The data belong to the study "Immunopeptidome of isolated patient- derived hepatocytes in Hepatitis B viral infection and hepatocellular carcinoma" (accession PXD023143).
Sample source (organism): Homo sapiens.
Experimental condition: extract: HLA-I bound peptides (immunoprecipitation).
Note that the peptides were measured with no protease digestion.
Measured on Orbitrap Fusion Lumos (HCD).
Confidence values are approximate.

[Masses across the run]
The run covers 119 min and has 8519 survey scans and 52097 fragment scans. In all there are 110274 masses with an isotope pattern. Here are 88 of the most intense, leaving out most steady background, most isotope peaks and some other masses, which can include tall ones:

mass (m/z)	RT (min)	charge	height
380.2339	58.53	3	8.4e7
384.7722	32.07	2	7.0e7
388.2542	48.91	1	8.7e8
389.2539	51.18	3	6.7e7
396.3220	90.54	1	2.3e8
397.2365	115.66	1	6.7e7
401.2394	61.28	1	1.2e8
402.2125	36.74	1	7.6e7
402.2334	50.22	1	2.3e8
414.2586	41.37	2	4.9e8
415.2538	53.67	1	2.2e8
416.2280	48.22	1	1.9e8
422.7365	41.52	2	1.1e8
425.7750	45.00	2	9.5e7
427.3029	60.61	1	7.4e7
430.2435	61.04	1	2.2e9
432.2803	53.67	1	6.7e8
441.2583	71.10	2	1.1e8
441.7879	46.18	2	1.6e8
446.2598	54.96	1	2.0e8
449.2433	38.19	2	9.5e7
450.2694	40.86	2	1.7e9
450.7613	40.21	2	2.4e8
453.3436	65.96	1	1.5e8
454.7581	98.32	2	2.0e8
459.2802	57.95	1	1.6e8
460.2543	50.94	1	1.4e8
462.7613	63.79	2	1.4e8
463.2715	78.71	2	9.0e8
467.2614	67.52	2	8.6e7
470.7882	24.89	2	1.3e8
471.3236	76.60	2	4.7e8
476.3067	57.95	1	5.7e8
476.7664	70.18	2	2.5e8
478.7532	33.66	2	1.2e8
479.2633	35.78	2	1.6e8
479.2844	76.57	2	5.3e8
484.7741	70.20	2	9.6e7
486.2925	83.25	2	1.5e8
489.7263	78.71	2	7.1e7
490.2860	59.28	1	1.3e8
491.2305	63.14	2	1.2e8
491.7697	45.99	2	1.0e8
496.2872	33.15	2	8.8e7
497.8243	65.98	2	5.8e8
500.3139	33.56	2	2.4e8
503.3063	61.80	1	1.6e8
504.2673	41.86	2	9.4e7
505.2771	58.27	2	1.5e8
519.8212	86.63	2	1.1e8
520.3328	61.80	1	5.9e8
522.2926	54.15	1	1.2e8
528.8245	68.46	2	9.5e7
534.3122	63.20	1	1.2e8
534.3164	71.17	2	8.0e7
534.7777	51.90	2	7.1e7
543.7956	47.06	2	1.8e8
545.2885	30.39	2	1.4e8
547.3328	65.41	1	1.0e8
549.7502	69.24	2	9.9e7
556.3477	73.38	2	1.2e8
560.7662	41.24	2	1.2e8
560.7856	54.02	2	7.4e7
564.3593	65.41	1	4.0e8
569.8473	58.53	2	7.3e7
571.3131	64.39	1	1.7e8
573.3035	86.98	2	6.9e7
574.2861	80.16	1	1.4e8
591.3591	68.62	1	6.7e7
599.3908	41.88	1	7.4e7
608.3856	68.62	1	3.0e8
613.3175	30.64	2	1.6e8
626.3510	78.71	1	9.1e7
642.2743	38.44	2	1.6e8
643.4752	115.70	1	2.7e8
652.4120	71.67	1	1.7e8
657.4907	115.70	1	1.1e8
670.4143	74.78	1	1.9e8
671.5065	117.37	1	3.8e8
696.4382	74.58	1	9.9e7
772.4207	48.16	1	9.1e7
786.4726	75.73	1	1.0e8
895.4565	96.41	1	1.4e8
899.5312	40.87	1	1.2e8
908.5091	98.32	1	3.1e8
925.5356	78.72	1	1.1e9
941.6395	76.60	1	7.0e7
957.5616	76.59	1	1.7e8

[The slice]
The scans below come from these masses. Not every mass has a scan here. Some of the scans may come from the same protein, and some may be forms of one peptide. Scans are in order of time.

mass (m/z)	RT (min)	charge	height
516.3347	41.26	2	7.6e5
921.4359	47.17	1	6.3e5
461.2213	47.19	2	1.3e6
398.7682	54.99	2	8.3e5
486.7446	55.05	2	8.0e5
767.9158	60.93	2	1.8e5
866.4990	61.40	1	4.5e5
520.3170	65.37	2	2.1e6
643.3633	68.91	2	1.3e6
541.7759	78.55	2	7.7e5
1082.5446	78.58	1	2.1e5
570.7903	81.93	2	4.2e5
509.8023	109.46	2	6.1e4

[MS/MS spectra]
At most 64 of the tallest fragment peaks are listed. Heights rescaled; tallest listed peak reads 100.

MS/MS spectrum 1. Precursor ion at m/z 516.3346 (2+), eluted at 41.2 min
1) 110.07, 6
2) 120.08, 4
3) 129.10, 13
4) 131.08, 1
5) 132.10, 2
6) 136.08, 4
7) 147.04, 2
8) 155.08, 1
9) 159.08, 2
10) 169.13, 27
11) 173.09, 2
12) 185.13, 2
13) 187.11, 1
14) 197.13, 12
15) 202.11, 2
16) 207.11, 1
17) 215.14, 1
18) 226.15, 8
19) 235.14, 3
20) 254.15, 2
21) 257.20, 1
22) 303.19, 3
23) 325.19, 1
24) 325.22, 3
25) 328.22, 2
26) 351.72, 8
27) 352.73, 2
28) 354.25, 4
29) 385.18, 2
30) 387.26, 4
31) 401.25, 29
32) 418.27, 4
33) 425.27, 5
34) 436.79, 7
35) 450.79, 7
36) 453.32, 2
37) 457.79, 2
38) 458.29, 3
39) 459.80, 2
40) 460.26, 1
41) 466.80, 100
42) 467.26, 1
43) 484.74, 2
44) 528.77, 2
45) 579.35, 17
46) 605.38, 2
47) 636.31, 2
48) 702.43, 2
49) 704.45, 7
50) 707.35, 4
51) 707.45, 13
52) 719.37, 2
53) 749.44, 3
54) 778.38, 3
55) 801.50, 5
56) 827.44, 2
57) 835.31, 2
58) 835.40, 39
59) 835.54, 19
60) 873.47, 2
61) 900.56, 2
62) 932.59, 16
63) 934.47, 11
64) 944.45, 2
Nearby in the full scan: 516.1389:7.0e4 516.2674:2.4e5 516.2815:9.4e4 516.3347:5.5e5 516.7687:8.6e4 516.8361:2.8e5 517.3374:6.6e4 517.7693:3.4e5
Peak identities: {"y1": 132.10, "int PG": 155.08, "a2": 169.13, "b2": 197.13, "int PK": 226.15, "int KK": 257.20, "b3": 325.22, "y3": 328.22, "b7(2+)": 352.73, "int PKK": 354.25, "b8(2+)": 401.25, "y8(2+)": 418.27, "y4": 425.27, "b9(2+)": 450.79, "b4": 453.32, "y9(2+)": 466.80, "y6": 579.35, "int PKKPGP": 605.38, "b7": 704.45, "y7": 707.45, "b8": 801.50, "y8": 835.54, "b9": 900.56, "y9": 932.59}
What it could be: {"VPKKPGPPVL": "99%"}
Protein: Nuclear pore complex protein Nup155 (NUP155, O75694)

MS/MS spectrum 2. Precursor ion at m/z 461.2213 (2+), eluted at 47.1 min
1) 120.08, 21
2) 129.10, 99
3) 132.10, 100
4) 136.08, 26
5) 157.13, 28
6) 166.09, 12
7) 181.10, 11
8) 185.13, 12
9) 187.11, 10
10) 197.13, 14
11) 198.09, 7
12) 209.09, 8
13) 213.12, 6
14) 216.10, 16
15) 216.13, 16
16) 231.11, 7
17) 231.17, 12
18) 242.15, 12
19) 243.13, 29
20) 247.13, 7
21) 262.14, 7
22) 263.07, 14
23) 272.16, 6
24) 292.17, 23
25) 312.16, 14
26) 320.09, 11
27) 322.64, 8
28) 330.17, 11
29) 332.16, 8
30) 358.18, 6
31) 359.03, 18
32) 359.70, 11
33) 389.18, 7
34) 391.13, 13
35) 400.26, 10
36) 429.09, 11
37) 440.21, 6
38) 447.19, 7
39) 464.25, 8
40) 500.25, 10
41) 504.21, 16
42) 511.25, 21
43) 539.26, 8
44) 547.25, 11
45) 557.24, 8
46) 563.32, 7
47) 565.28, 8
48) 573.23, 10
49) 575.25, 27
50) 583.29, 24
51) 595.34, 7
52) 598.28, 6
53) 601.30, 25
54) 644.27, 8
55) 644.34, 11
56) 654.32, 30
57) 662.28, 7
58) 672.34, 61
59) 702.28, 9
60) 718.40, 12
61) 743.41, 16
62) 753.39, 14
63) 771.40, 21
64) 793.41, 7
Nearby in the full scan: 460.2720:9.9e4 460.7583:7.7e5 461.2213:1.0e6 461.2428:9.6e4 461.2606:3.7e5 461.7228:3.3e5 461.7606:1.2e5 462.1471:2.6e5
Peak identities: {"y1": 132.10, "a2": 157.13, "b2": 185.13, "int GAS-H2O": 198.09, "int GAS": 216.10, "y2-H2O": 242.15, "y2-NH3": 243.13, "int M[Oxidation]DG": 320.09, "y3-NH3": 330.17, "b3": 332.16, "int M[Oxidation]DGA": 391.13, "b5-CH4SO": 440.21, "b4": 447.19, "b5": 504.21, "b6-CH4SO": 511.25, "a6": 547.25, "b6-H2O": 557.24, "b6": 575.25, "b7-CH4SO": 598.28, "b7-H2O": 644.27, "b7": 662.28}
What it could be: {"ALM[Oxidation]DGASQL": "99%"}
Protein: Fibrinogen beta chain (FGB, P02675)

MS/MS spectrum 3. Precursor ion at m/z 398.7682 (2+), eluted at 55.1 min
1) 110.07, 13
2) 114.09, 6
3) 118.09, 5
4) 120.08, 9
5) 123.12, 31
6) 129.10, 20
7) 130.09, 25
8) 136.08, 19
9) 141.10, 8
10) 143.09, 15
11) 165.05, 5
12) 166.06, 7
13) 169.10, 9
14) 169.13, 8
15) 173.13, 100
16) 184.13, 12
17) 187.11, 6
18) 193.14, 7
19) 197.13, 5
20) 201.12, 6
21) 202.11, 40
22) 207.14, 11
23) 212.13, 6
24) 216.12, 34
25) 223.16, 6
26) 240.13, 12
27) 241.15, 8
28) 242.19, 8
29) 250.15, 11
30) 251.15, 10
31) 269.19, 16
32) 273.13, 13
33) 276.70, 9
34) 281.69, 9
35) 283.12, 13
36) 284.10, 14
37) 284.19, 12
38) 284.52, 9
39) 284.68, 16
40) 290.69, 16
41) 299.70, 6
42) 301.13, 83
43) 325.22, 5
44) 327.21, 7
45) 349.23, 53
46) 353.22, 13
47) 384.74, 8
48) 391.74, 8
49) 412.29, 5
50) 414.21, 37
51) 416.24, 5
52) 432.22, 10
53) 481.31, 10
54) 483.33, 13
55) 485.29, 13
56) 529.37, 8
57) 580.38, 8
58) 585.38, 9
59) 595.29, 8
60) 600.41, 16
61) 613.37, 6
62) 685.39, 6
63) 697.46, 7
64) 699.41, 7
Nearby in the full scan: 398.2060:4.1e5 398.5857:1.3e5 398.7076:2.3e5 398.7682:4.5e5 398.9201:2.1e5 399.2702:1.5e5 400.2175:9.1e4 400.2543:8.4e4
Peak identities: {"y1": 118.09, "a2": 169.13, "b2": 197.13, "b3-H2O": 250.15, "b6-H2O(2+)": 281.69, "b6(2+)": 290.69, "y7(2+)": 349.23, "y5": 529.37, "b6": 580.38, "y6": 600.41, "y7": 697.46}
What it could be: {"VPAALKVV": "90%", "VPAVAIKV": "5%"}
More than one peptide fits the precursor and some of the fragments.
Protein: Large ribosomal subunit protein uL13 (RPL13A, P40429) (or a close relative)

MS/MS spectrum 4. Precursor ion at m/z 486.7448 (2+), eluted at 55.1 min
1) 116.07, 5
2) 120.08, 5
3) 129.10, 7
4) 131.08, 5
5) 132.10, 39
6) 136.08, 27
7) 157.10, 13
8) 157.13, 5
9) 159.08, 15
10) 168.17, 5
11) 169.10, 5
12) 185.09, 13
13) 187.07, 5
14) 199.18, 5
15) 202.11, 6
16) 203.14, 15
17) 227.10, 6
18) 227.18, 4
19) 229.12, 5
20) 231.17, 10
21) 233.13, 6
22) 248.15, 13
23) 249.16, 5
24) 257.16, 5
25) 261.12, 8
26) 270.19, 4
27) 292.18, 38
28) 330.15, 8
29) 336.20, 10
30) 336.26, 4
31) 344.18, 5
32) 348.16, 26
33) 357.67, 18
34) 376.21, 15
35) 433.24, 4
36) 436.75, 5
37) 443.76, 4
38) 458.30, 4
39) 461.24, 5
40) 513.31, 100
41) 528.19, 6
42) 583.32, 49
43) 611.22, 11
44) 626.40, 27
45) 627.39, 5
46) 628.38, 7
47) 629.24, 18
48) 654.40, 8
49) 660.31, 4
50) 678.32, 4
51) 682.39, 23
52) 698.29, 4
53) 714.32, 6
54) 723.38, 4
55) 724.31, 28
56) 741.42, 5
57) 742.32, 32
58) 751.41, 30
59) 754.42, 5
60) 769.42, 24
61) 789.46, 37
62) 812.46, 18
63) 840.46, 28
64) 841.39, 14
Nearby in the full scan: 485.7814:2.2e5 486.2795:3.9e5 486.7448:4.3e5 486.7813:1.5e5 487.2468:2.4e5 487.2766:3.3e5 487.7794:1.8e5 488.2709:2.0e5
Peak identities: {"y1": 132.10, "a2": 159.08, "b2": 187.07, "y2": 231.17, "b5": 528.19, "b6-H2O": 611.22, "b6": 629.24, "b7-CH4SO": 678.32, "a7": 714.32, "b7-H2O": 724.31, "b7": 742.32, "b8": 841.39}
What it could be: {"DAM[Oxidation]GHTIVL": "99%"}
Protein: GTPase IMAP family member 2 (GIMAP2, Q9UG22)
Looks chimeric with: SPYLPGRLA, 2+, precursor 487.28. Ions: b2 185.09, y2 203.14, b3 348.16, b4 461.24, y5 513.31, y6 626.40, y7 789.46

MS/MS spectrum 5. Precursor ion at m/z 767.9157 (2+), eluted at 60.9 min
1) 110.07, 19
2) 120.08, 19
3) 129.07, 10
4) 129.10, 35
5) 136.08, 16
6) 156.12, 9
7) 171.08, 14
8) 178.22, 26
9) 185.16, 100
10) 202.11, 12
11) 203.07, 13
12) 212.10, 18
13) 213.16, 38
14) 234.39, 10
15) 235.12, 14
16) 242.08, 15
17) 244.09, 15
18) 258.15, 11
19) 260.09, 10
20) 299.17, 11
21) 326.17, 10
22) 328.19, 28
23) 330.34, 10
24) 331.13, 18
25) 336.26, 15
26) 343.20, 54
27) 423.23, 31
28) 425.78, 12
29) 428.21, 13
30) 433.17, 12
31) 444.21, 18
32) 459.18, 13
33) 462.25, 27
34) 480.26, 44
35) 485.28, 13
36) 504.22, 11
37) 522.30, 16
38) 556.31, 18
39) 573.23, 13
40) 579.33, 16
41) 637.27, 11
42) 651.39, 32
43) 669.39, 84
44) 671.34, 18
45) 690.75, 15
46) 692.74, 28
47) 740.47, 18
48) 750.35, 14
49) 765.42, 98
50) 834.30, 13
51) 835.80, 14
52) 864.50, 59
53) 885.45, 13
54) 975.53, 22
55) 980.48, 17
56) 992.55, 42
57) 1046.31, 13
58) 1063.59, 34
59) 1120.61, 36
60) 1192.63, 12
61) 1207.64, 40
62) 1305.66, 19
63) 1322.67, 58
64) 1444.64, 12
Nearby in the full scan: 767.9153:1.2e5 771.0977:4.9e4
Peak identities: {"imm H": 110.07, "int GA": 129.07, "a2": 185.16, "int DS": 203.07, "int PN": 212.10, "b2": 213.16, "int HP": 235.12, "int DSG-H2O": 242.08, "int DSG": 260.09, "int AQV": 299.17, "y3-NH3": 326.17, "b3": 328.19, "int DSGA": 331.13, "y3": 343.20, "int SVVH": 423.23, "y4-H2O": 462.25, "y4": 480.26, "y5": 579.33, "b7": 671.34, "y7": 765.42, "y8": 864.50, "y9-NH3": 975.53, "y9": 992.55, "y10": 1063.59, "y11": 1120.61, "b12": 1192.63, "y12": 1207.64, "y13": 1322.67}
What it could be: {"LVDSGAQVSVVHPNL": "99%"}
Protein: Retroviral-like aspartic protease 1 (ASPRV1, Q53RT3)

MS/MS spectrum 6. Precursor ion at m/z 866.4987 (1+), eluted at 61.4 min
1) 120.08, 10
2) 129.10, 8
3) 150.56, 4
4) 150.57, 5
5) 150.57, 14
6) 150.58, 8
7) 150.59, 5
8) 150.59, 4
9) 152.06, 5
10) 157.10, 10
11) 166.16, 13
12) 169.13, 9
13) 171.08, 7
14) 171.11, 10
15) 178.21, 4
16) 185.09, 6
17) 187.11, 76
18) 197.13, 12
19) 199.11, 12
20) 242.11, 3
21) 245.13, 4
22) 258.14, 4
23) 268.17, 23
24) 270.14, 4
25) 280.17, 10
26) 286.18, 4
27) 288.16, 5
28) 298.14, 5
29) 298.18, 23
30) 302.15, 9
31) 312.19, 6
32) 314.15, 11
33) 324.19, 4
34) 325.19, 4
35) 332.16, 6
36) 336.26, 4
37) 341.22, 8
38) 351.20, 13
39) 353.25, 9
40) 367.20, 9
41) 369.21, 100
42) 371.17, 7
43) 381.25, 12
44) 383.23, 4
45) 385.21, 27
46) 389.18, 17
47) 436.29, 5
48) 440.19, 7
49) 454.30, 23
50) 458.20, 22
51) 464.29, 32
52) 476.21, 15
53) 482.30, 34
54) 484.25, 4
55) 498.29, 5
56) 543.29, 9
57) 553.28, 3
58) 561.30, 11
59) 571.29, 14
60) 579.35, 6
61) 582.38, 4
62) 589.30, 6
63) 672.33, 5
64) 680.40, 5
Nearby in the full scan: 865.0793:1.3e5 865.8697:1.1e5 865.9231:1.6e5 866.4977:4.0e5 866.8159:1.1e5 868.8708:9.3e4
Peak identities: {"int PV-CO": 169.13, "a2": 171.11, "y2": 187.11, "int PV": 197.13, "b2": 199.11, "int PVA": 268.17, "y3-H2O": 270.14, "y3": 288.16, "b3": 298.18, "int LPT": 312.19, "a4": 341.22, "b4-H2O": 351.20, "y4-H2O": 367.20, "b4": 369.21, "int PVAL": 381.25, "int ALPT": 383.23, "y4": 385.21, "a5": 454.30, "b5-H2O": 464.29, "b5": 482.30, "y5": 498.29, "b6": 579.35, "b7": 680.40}
What it could be: {"TPVALPTPA": "99%"}
Protein: AP-3 complex subunit beta-1 (AP3B1, O00203)
Looks chimeric with: SPFGSITSA, 1+, precursor 866.43. Ions: b2 185.09, b3 332.16, b4 389.18, b5 476.21, b6 589.30

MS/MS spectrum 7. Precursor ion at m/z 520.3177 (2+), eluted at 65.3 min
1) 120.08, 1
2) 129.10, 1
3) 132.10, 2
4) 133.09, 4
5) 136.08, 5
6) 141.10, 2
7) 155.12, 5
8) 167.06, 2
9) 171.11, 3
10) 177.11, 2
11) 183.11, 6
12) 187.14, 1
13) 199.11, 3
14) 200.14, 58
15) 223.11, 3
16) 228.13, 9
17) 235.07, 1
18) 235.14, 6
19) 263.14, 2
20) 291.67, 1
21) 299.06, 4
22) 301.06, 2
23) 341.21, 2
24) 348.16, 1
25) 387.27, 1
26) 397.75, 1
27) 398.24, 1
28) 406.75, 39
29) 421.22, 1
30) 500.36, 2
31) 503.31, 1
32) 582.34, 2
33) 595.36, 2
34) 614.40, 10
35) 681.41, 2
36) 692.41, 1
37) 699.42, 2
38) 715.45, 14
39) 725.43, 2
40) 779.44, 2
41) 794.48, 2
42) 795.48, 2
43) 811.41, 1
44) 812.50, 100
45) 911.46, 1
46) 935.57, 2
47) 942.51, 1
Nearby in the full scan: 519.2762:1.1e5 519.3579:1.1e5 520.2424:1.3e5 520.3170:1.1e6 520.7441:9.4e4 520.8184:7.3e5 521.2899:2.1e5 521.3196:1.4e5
Peak identities: {"y1": 132.10, "int PT-CO": 171.11, "int PT": 199.11, "a2": 200.14, "b2": 228.13, "y3": 387.27, "y7-H2O(2+)": 397.75, "y7-NH3(2+)": 398.24, "y7(2+)": 406.75, "y4": 500.36, "int PTNLR": 582.34, "y5": 614.40, "int PTNLRV": 681.41, "y6": 715.45, "y7-H2O": 794.48, "y7-NH3": 795.48, "y7": 812.50}
What it could be: {"NIPTNLRVL": "99%"}
Protein: Fibrinogen beta chain (FGB, P02675)
Looks chimeric with: VYSPHVLNL, 2+, precursor 521.29. Ions: b2 263.14, y5 595.36, y6 692.41, y7 779.44, y8 942.51

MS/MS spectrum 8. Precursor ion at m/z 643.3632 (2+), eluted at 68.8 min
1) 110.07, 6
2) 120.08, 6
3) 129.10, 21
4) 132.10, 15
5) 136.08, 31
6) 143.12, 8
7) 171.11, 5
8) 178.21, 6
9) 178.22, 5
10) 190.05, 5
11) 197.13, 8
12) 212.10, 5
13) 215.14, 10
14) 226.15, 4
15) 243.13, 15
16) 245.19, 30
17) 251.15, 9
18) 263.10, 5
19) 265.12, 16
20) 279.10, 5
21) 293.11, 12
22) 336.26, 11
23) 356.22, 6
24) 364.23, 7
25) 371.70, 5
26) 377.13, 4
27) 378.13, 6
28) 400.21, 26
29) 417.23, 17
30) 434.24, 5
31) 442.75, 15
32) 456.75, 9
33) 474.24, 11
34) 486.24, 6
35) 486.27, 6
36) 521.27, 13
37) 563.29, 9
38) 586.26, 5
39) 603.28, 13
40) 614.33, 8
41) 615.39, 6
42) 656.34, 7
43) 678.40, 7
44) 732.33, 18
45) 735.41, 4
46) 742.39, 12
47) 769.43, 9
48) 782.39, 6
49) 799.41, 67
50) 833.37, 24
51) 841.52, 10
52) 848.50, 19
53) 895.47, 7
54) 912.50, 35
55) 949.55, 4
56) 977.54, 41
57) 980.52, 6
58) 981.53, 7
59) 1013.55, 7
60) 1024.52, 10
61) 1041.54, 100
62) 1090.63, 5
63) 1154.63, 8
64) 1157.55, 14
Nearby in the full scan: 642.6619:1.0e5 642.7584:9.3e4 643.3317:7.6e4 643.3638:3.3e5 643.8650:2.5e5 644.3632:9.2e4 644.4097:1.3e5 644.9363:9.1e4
Peak identities: {"y1": 132.10, "int GI-CO": 143.12, "int GI": 171.11, "int IE-CO": 215.14, "b2": 226.15, "int IE": 243.13, "y2": 245.19, "y3-H2O": 356.22, "b6(2+)": 371.70, "b7(2+)": 400.21, "b8(2+)": 456.75, "int PM[Oxidation]LQ": 486.24, "b4": 486.27, "b9(2+)": 521.27, "b5": 614.33, "b6-CH4SO": 678.40, "b7-CH4SO": 735.41, "b6": 742.39, "b7-NH3": 782.39, "b7": 799.41, "b8-CH4SO": 848.50, "b8-NH3": 895.47, "b8": 912.50, "b9-CH4SO": 977.54, "a9": 1013.55, "b9-NH3": 1024.52, "b9": 1041.54, "b10-CH4SO": 1090.63, "b10": 1154.63}
What it could be: {"KPM[Oxidation]LQQGIELL": "99%"}
Protein: ER membrane protein complex subunit 3 (EMC3, Q9P0I2)

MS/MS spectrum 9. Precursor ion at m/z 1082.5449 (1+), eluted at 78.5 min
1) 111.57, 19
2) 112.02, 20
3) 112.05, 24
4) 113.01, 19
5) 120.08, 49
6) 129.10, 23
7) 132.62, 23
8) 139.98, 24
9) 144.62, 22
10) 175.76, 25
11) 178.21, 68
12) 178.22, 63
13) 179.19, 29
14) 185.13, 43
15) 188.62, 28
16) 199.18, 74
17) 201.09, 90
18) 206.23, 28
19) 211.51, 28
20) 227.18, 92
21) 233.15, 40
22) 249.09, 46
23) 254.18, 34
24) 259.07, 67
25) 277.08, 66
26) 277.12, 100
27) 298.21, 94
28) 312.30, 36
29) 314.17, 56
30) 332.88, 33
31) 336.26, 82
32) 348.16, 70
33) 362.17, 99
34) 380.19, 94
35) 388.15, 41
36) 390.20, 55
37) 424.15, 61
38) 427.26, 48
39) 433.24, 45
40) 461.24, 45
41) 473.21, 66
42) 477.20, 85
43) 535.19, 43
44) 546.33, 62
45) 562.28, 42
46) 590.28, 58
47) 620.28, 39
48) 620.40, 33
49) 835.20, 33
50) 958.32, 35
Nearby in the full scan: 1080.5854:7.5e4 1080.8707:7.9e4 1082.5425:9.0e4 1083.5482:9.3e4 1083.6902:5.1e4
Peak identities: {"imm F": 120.08, "a2": 199.18, "b2": 227.18, "y2": 233.15, "b3": 298.21, "y3-H2O": 362.17, "y3": 380.19, "b4": 427.26}
What it could be: {"ILAEFEM[Oxidation]TL": "99%"}
Protein: Bargin (BARGIN, Q6ZT62) (or a close relative)

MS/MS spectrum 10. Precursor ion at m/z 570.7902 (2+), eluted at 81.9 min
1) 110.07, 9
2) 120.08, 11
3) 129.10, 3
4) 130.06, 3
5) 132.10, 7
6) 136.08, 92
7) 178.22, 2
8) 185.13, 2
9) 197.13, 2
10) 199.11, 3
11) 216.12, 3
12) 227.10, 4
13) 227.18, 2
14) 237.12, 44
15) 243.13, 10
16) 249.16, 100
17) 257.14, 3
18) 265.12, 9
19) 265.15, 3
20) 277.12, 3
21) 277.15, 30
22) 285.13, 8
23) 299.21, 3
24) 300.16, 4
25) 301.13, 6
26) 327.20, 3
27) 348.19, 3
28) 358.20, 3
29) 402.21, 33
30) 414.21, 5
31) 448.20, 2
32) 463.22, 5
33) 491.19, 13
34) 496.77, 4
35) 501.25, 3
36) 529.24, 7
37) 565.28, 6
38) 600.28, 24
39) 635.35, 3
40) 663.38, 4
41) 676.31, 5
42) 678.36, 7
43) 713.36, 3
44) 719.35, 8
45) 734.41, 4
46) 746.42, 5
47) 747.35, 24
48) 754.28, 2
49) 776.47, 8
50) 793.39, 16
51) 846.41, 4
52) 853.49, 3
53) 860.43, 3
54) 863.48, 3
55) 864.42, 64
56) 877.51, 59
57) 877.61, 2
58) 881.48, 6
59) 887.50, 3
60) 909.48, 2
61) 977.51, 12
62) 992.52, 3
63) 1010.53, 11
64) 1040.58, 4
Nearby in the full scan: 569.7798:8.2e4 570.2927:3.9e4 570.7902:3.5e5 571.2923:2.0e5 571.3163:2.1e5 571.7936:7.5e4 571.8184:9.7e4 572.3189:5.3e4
Peak identities: {"imm H": 110.07, "imm F": 120.08, "imm Y": 136.08, "int LA": 185.13, "a2": 249.16, "int HF-CO": 257.14, "y2": 265.15, "b2": 277.15, "int HF": 285.13, "int LAD": 300.16, "int YH": 301.13, "b3": 348.19, "y3": 402.21, "int LYH": 414.21, "int YHF": 448.20, "b4": 463.22, "int DLYH": 529.24, "y4": 565.28, "y5": 678.36, "y6": 793.39, "y7-H2O": 846.41, "y7": 864.42, "y8": 977.51}
What it could be: {"YLADLYHFV": "99%"}
Protein: Bargin (BARGIN, Q6ZT62) (or a close relative)
Looks chimeric with: TYTLRVFEL, 2+, precursor 571.32. Ions: y1 132.10, b2 265.12, b5 635.35, y5 663.38, b6 734.41, y6 776.47, y7 877.51, b7 881.48, b8 1010.53, y8 1040.58

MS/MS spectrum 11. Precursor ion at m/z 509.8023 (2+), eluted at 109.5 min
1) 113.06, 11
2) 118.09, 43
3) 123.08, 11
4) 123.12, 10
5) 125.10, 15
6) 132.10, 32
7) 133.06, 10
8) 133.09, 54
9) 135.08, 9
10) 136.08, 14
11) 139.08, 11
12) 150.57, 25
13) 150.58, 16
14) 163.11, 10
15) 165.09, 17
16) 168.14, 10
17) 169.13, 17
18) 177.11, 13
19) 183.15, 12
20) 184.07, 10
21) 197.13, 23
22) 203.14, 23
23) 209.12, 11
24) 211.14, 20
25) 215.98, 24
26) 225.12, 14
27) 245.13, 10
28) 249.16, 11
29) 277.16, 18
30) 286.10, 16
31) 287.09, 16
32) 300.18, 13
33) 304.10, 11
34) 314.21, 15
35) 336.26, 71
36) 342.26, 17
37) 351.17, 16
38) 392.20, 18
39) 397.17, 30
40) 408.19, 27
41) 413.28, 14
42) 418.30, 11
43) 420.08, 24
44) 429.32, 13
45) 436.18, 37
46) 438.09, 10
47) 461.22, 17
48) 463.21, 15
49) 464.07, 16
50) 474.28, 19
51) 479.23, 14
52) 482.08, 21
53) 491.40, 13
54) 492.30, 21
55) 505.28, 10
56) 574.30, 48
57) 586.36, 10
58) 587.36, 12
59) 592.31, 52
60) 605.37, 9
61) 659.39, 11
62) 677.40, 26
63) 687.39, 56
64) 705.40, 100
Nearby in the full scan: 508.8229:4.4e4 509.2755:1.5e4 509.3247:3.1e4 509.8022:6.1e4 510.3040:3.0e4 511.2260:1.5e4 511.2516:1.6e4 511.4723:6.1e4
Peak identities: {"y1": 118.09, "a2": 183.15, "b2": 211.14, "y3": 314.21, "int PFF": 392.20, "int PFFS": 479.23, "b4": 505.28, "b5-H2O": 574.30, "b5": 592.31, "a6": 677.40, "b6-H2O": 687.39, "b6": 705.40}
What it could be: {"IPFFSIPVV": "85%"}
Protein: ORM1-like protein 2 (ORMDL2, Q53FV1)

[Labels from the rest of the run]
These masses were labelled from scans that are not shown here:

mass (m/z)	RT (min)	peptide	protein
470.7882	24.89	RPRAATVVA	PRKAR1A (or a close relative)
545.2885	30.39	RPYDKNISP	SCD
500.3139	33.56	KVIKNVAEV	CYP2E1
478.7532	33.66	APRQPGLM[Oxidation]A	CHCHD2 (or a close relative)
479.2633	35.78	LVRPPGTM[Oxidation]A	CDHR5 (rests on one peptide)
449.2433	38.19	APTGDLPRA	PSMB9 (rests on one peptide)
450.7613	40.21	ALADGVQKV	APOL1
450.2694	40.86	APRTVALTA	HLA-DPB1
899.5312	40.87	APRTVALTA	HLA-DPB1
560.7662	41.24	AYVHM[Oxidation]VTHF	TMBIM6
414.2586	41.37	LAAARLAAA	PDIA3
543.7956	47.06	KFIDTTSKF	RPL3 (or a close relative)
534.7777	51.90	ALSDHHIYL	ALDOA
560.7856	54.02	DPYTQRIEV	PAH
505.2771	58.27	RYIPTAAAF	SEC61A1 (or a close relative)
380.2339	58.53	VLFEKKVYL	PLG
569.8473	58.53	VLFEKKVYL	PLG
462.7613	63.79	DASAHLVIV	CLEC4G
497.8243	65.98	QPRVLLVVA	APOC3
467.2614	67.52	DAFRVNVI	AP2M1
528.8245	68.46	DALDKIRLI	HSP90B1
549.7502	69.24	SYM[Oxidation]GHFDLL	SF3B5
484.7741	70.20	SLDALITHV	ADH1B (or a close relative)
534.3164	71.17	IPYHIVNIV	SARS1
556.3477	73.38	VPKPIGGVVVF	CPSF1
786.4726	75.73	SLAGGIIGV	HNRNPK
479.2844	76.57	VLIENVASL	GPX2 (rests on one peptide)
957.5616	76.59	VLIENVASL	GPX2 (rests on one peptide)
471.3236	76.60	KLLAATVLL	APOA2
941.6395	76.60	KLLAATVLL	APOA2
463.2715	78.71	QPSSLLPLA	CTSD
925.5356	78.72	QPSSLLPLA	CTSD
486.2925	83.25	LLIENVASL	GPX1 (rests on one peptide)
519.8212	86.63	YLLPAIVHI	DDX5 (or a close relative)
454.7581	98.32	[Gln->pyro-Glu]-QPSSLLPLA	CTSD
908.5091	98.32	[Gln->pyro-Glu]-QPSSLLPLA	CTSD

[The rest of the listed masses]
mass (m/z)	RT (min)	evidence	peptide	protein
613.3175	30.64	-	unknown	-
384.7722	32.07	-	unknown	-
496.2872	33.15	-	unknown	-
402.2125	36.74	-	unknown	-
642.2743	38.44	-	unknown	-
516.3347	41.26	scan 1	VPKKPGPPVL	NUP155
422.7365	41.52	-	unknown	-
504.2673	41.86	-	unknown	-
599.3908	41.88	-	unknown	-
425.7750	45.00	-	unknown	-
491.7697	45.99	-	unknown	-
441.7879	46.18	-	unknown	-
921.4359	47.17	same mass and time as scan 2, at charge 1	ALM[Oxidation]DGASQL	FGB
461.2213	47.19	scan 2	ALM[Oxidation]DGASQL	FGB
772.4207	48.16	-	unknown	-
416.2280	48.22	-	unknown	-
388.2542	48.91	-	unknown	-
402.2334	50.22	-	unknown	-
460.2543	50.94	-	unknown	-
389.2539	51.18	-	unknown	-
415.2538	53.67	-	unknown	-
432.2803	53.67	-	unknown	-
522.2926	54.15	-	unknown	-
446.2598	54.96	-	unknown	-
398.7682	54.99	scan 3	VPAALKVV	RPL13A (or a close relative)
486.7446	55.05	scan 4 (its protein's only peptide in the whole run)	DAM[Oxidation]GHTIVL	GIMAP2 (rests on one peptide)
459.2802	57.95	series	probably an ethoxylated polymer, in a series with steps of C2H4O	-
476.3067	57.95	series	probably an ethoxylated polymer, in a series with steps of C2H4O	-
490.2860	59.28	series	probably an ethoxylated polymer, in a series with steps of C2H4O	-
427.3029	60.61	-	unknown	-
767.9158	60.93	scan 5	LVDSGAQVSVVHPNL	ASPRV1
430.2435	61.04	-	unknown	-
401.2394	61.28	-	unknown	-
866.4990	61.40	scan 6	TPVALPTPA	AP3B1
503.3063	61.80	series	probably an ethoxylated polymer, in a series with steps of C2H4O	-
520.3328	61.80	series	probably an ethoxylated polymer, in a series with steps of C2H4O	-
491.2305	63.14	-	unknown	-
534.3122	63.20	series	probably an ethoxylated polymer, in a series with steps of C2H4O	-
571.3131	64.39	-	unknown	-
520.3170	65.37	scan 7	NIPTNLRVL	FGB
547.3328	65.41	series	probably an ethoxylated polymer, in a series with steps of C2H4O	-
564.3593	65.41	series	probably an ethoxylated polymer, in a series with steps of C2H4O	-
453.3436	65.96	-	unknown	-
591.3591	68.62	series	probably an ethoxylated polymer, in a series with steps of C2H4O	-
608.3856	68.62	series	probably an ethoxylated polymer, in a series with steps of C2H4O	-
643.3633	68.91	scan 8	KPM[Oxidation]LQQGIELL	EMC3
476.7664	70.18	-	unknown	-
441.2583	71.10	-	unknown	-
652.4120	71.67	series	probably an ethoxylated polymer, in a series with steps of C2H4O	-
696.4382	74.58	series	probably an ethoxylated polymer, in a series with steps of C2H4O	-
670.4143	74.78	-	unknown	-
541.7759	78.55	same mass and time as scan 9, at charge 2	ILAEFEM[Oxidation]TL	BARGIN (or a close relative)
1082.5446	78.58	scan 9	ILAEFEM[Oxidation]TL	BARGIN (or a close relative)
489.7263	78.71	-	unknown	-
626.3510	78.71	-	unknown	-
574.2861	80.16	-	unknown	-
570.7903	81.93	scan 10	YLADLYHFV	BARGIN (or a close relative)
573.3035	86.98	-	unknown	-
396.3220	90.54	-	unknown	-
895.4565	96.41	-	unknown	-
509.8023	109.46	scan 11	IPFFSIPVV	ORMDL2
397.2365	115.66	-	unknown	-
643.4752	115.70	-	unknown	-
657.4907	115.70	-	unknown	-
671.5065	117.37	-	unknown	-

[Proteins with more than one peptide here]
- Scans 2 and 7: 2 peptides of Fibrinogen beta chain (FGB, P02675). These scans cover residues 190-198 and 382-390 of its 491 residues.
- Scans 9 and 10: 2 peptides of Bargin (BARGIN, Q6ZT62). These scans cover residues 119-127 and 217-225 of its 677 residues. Each could also come from a close relative.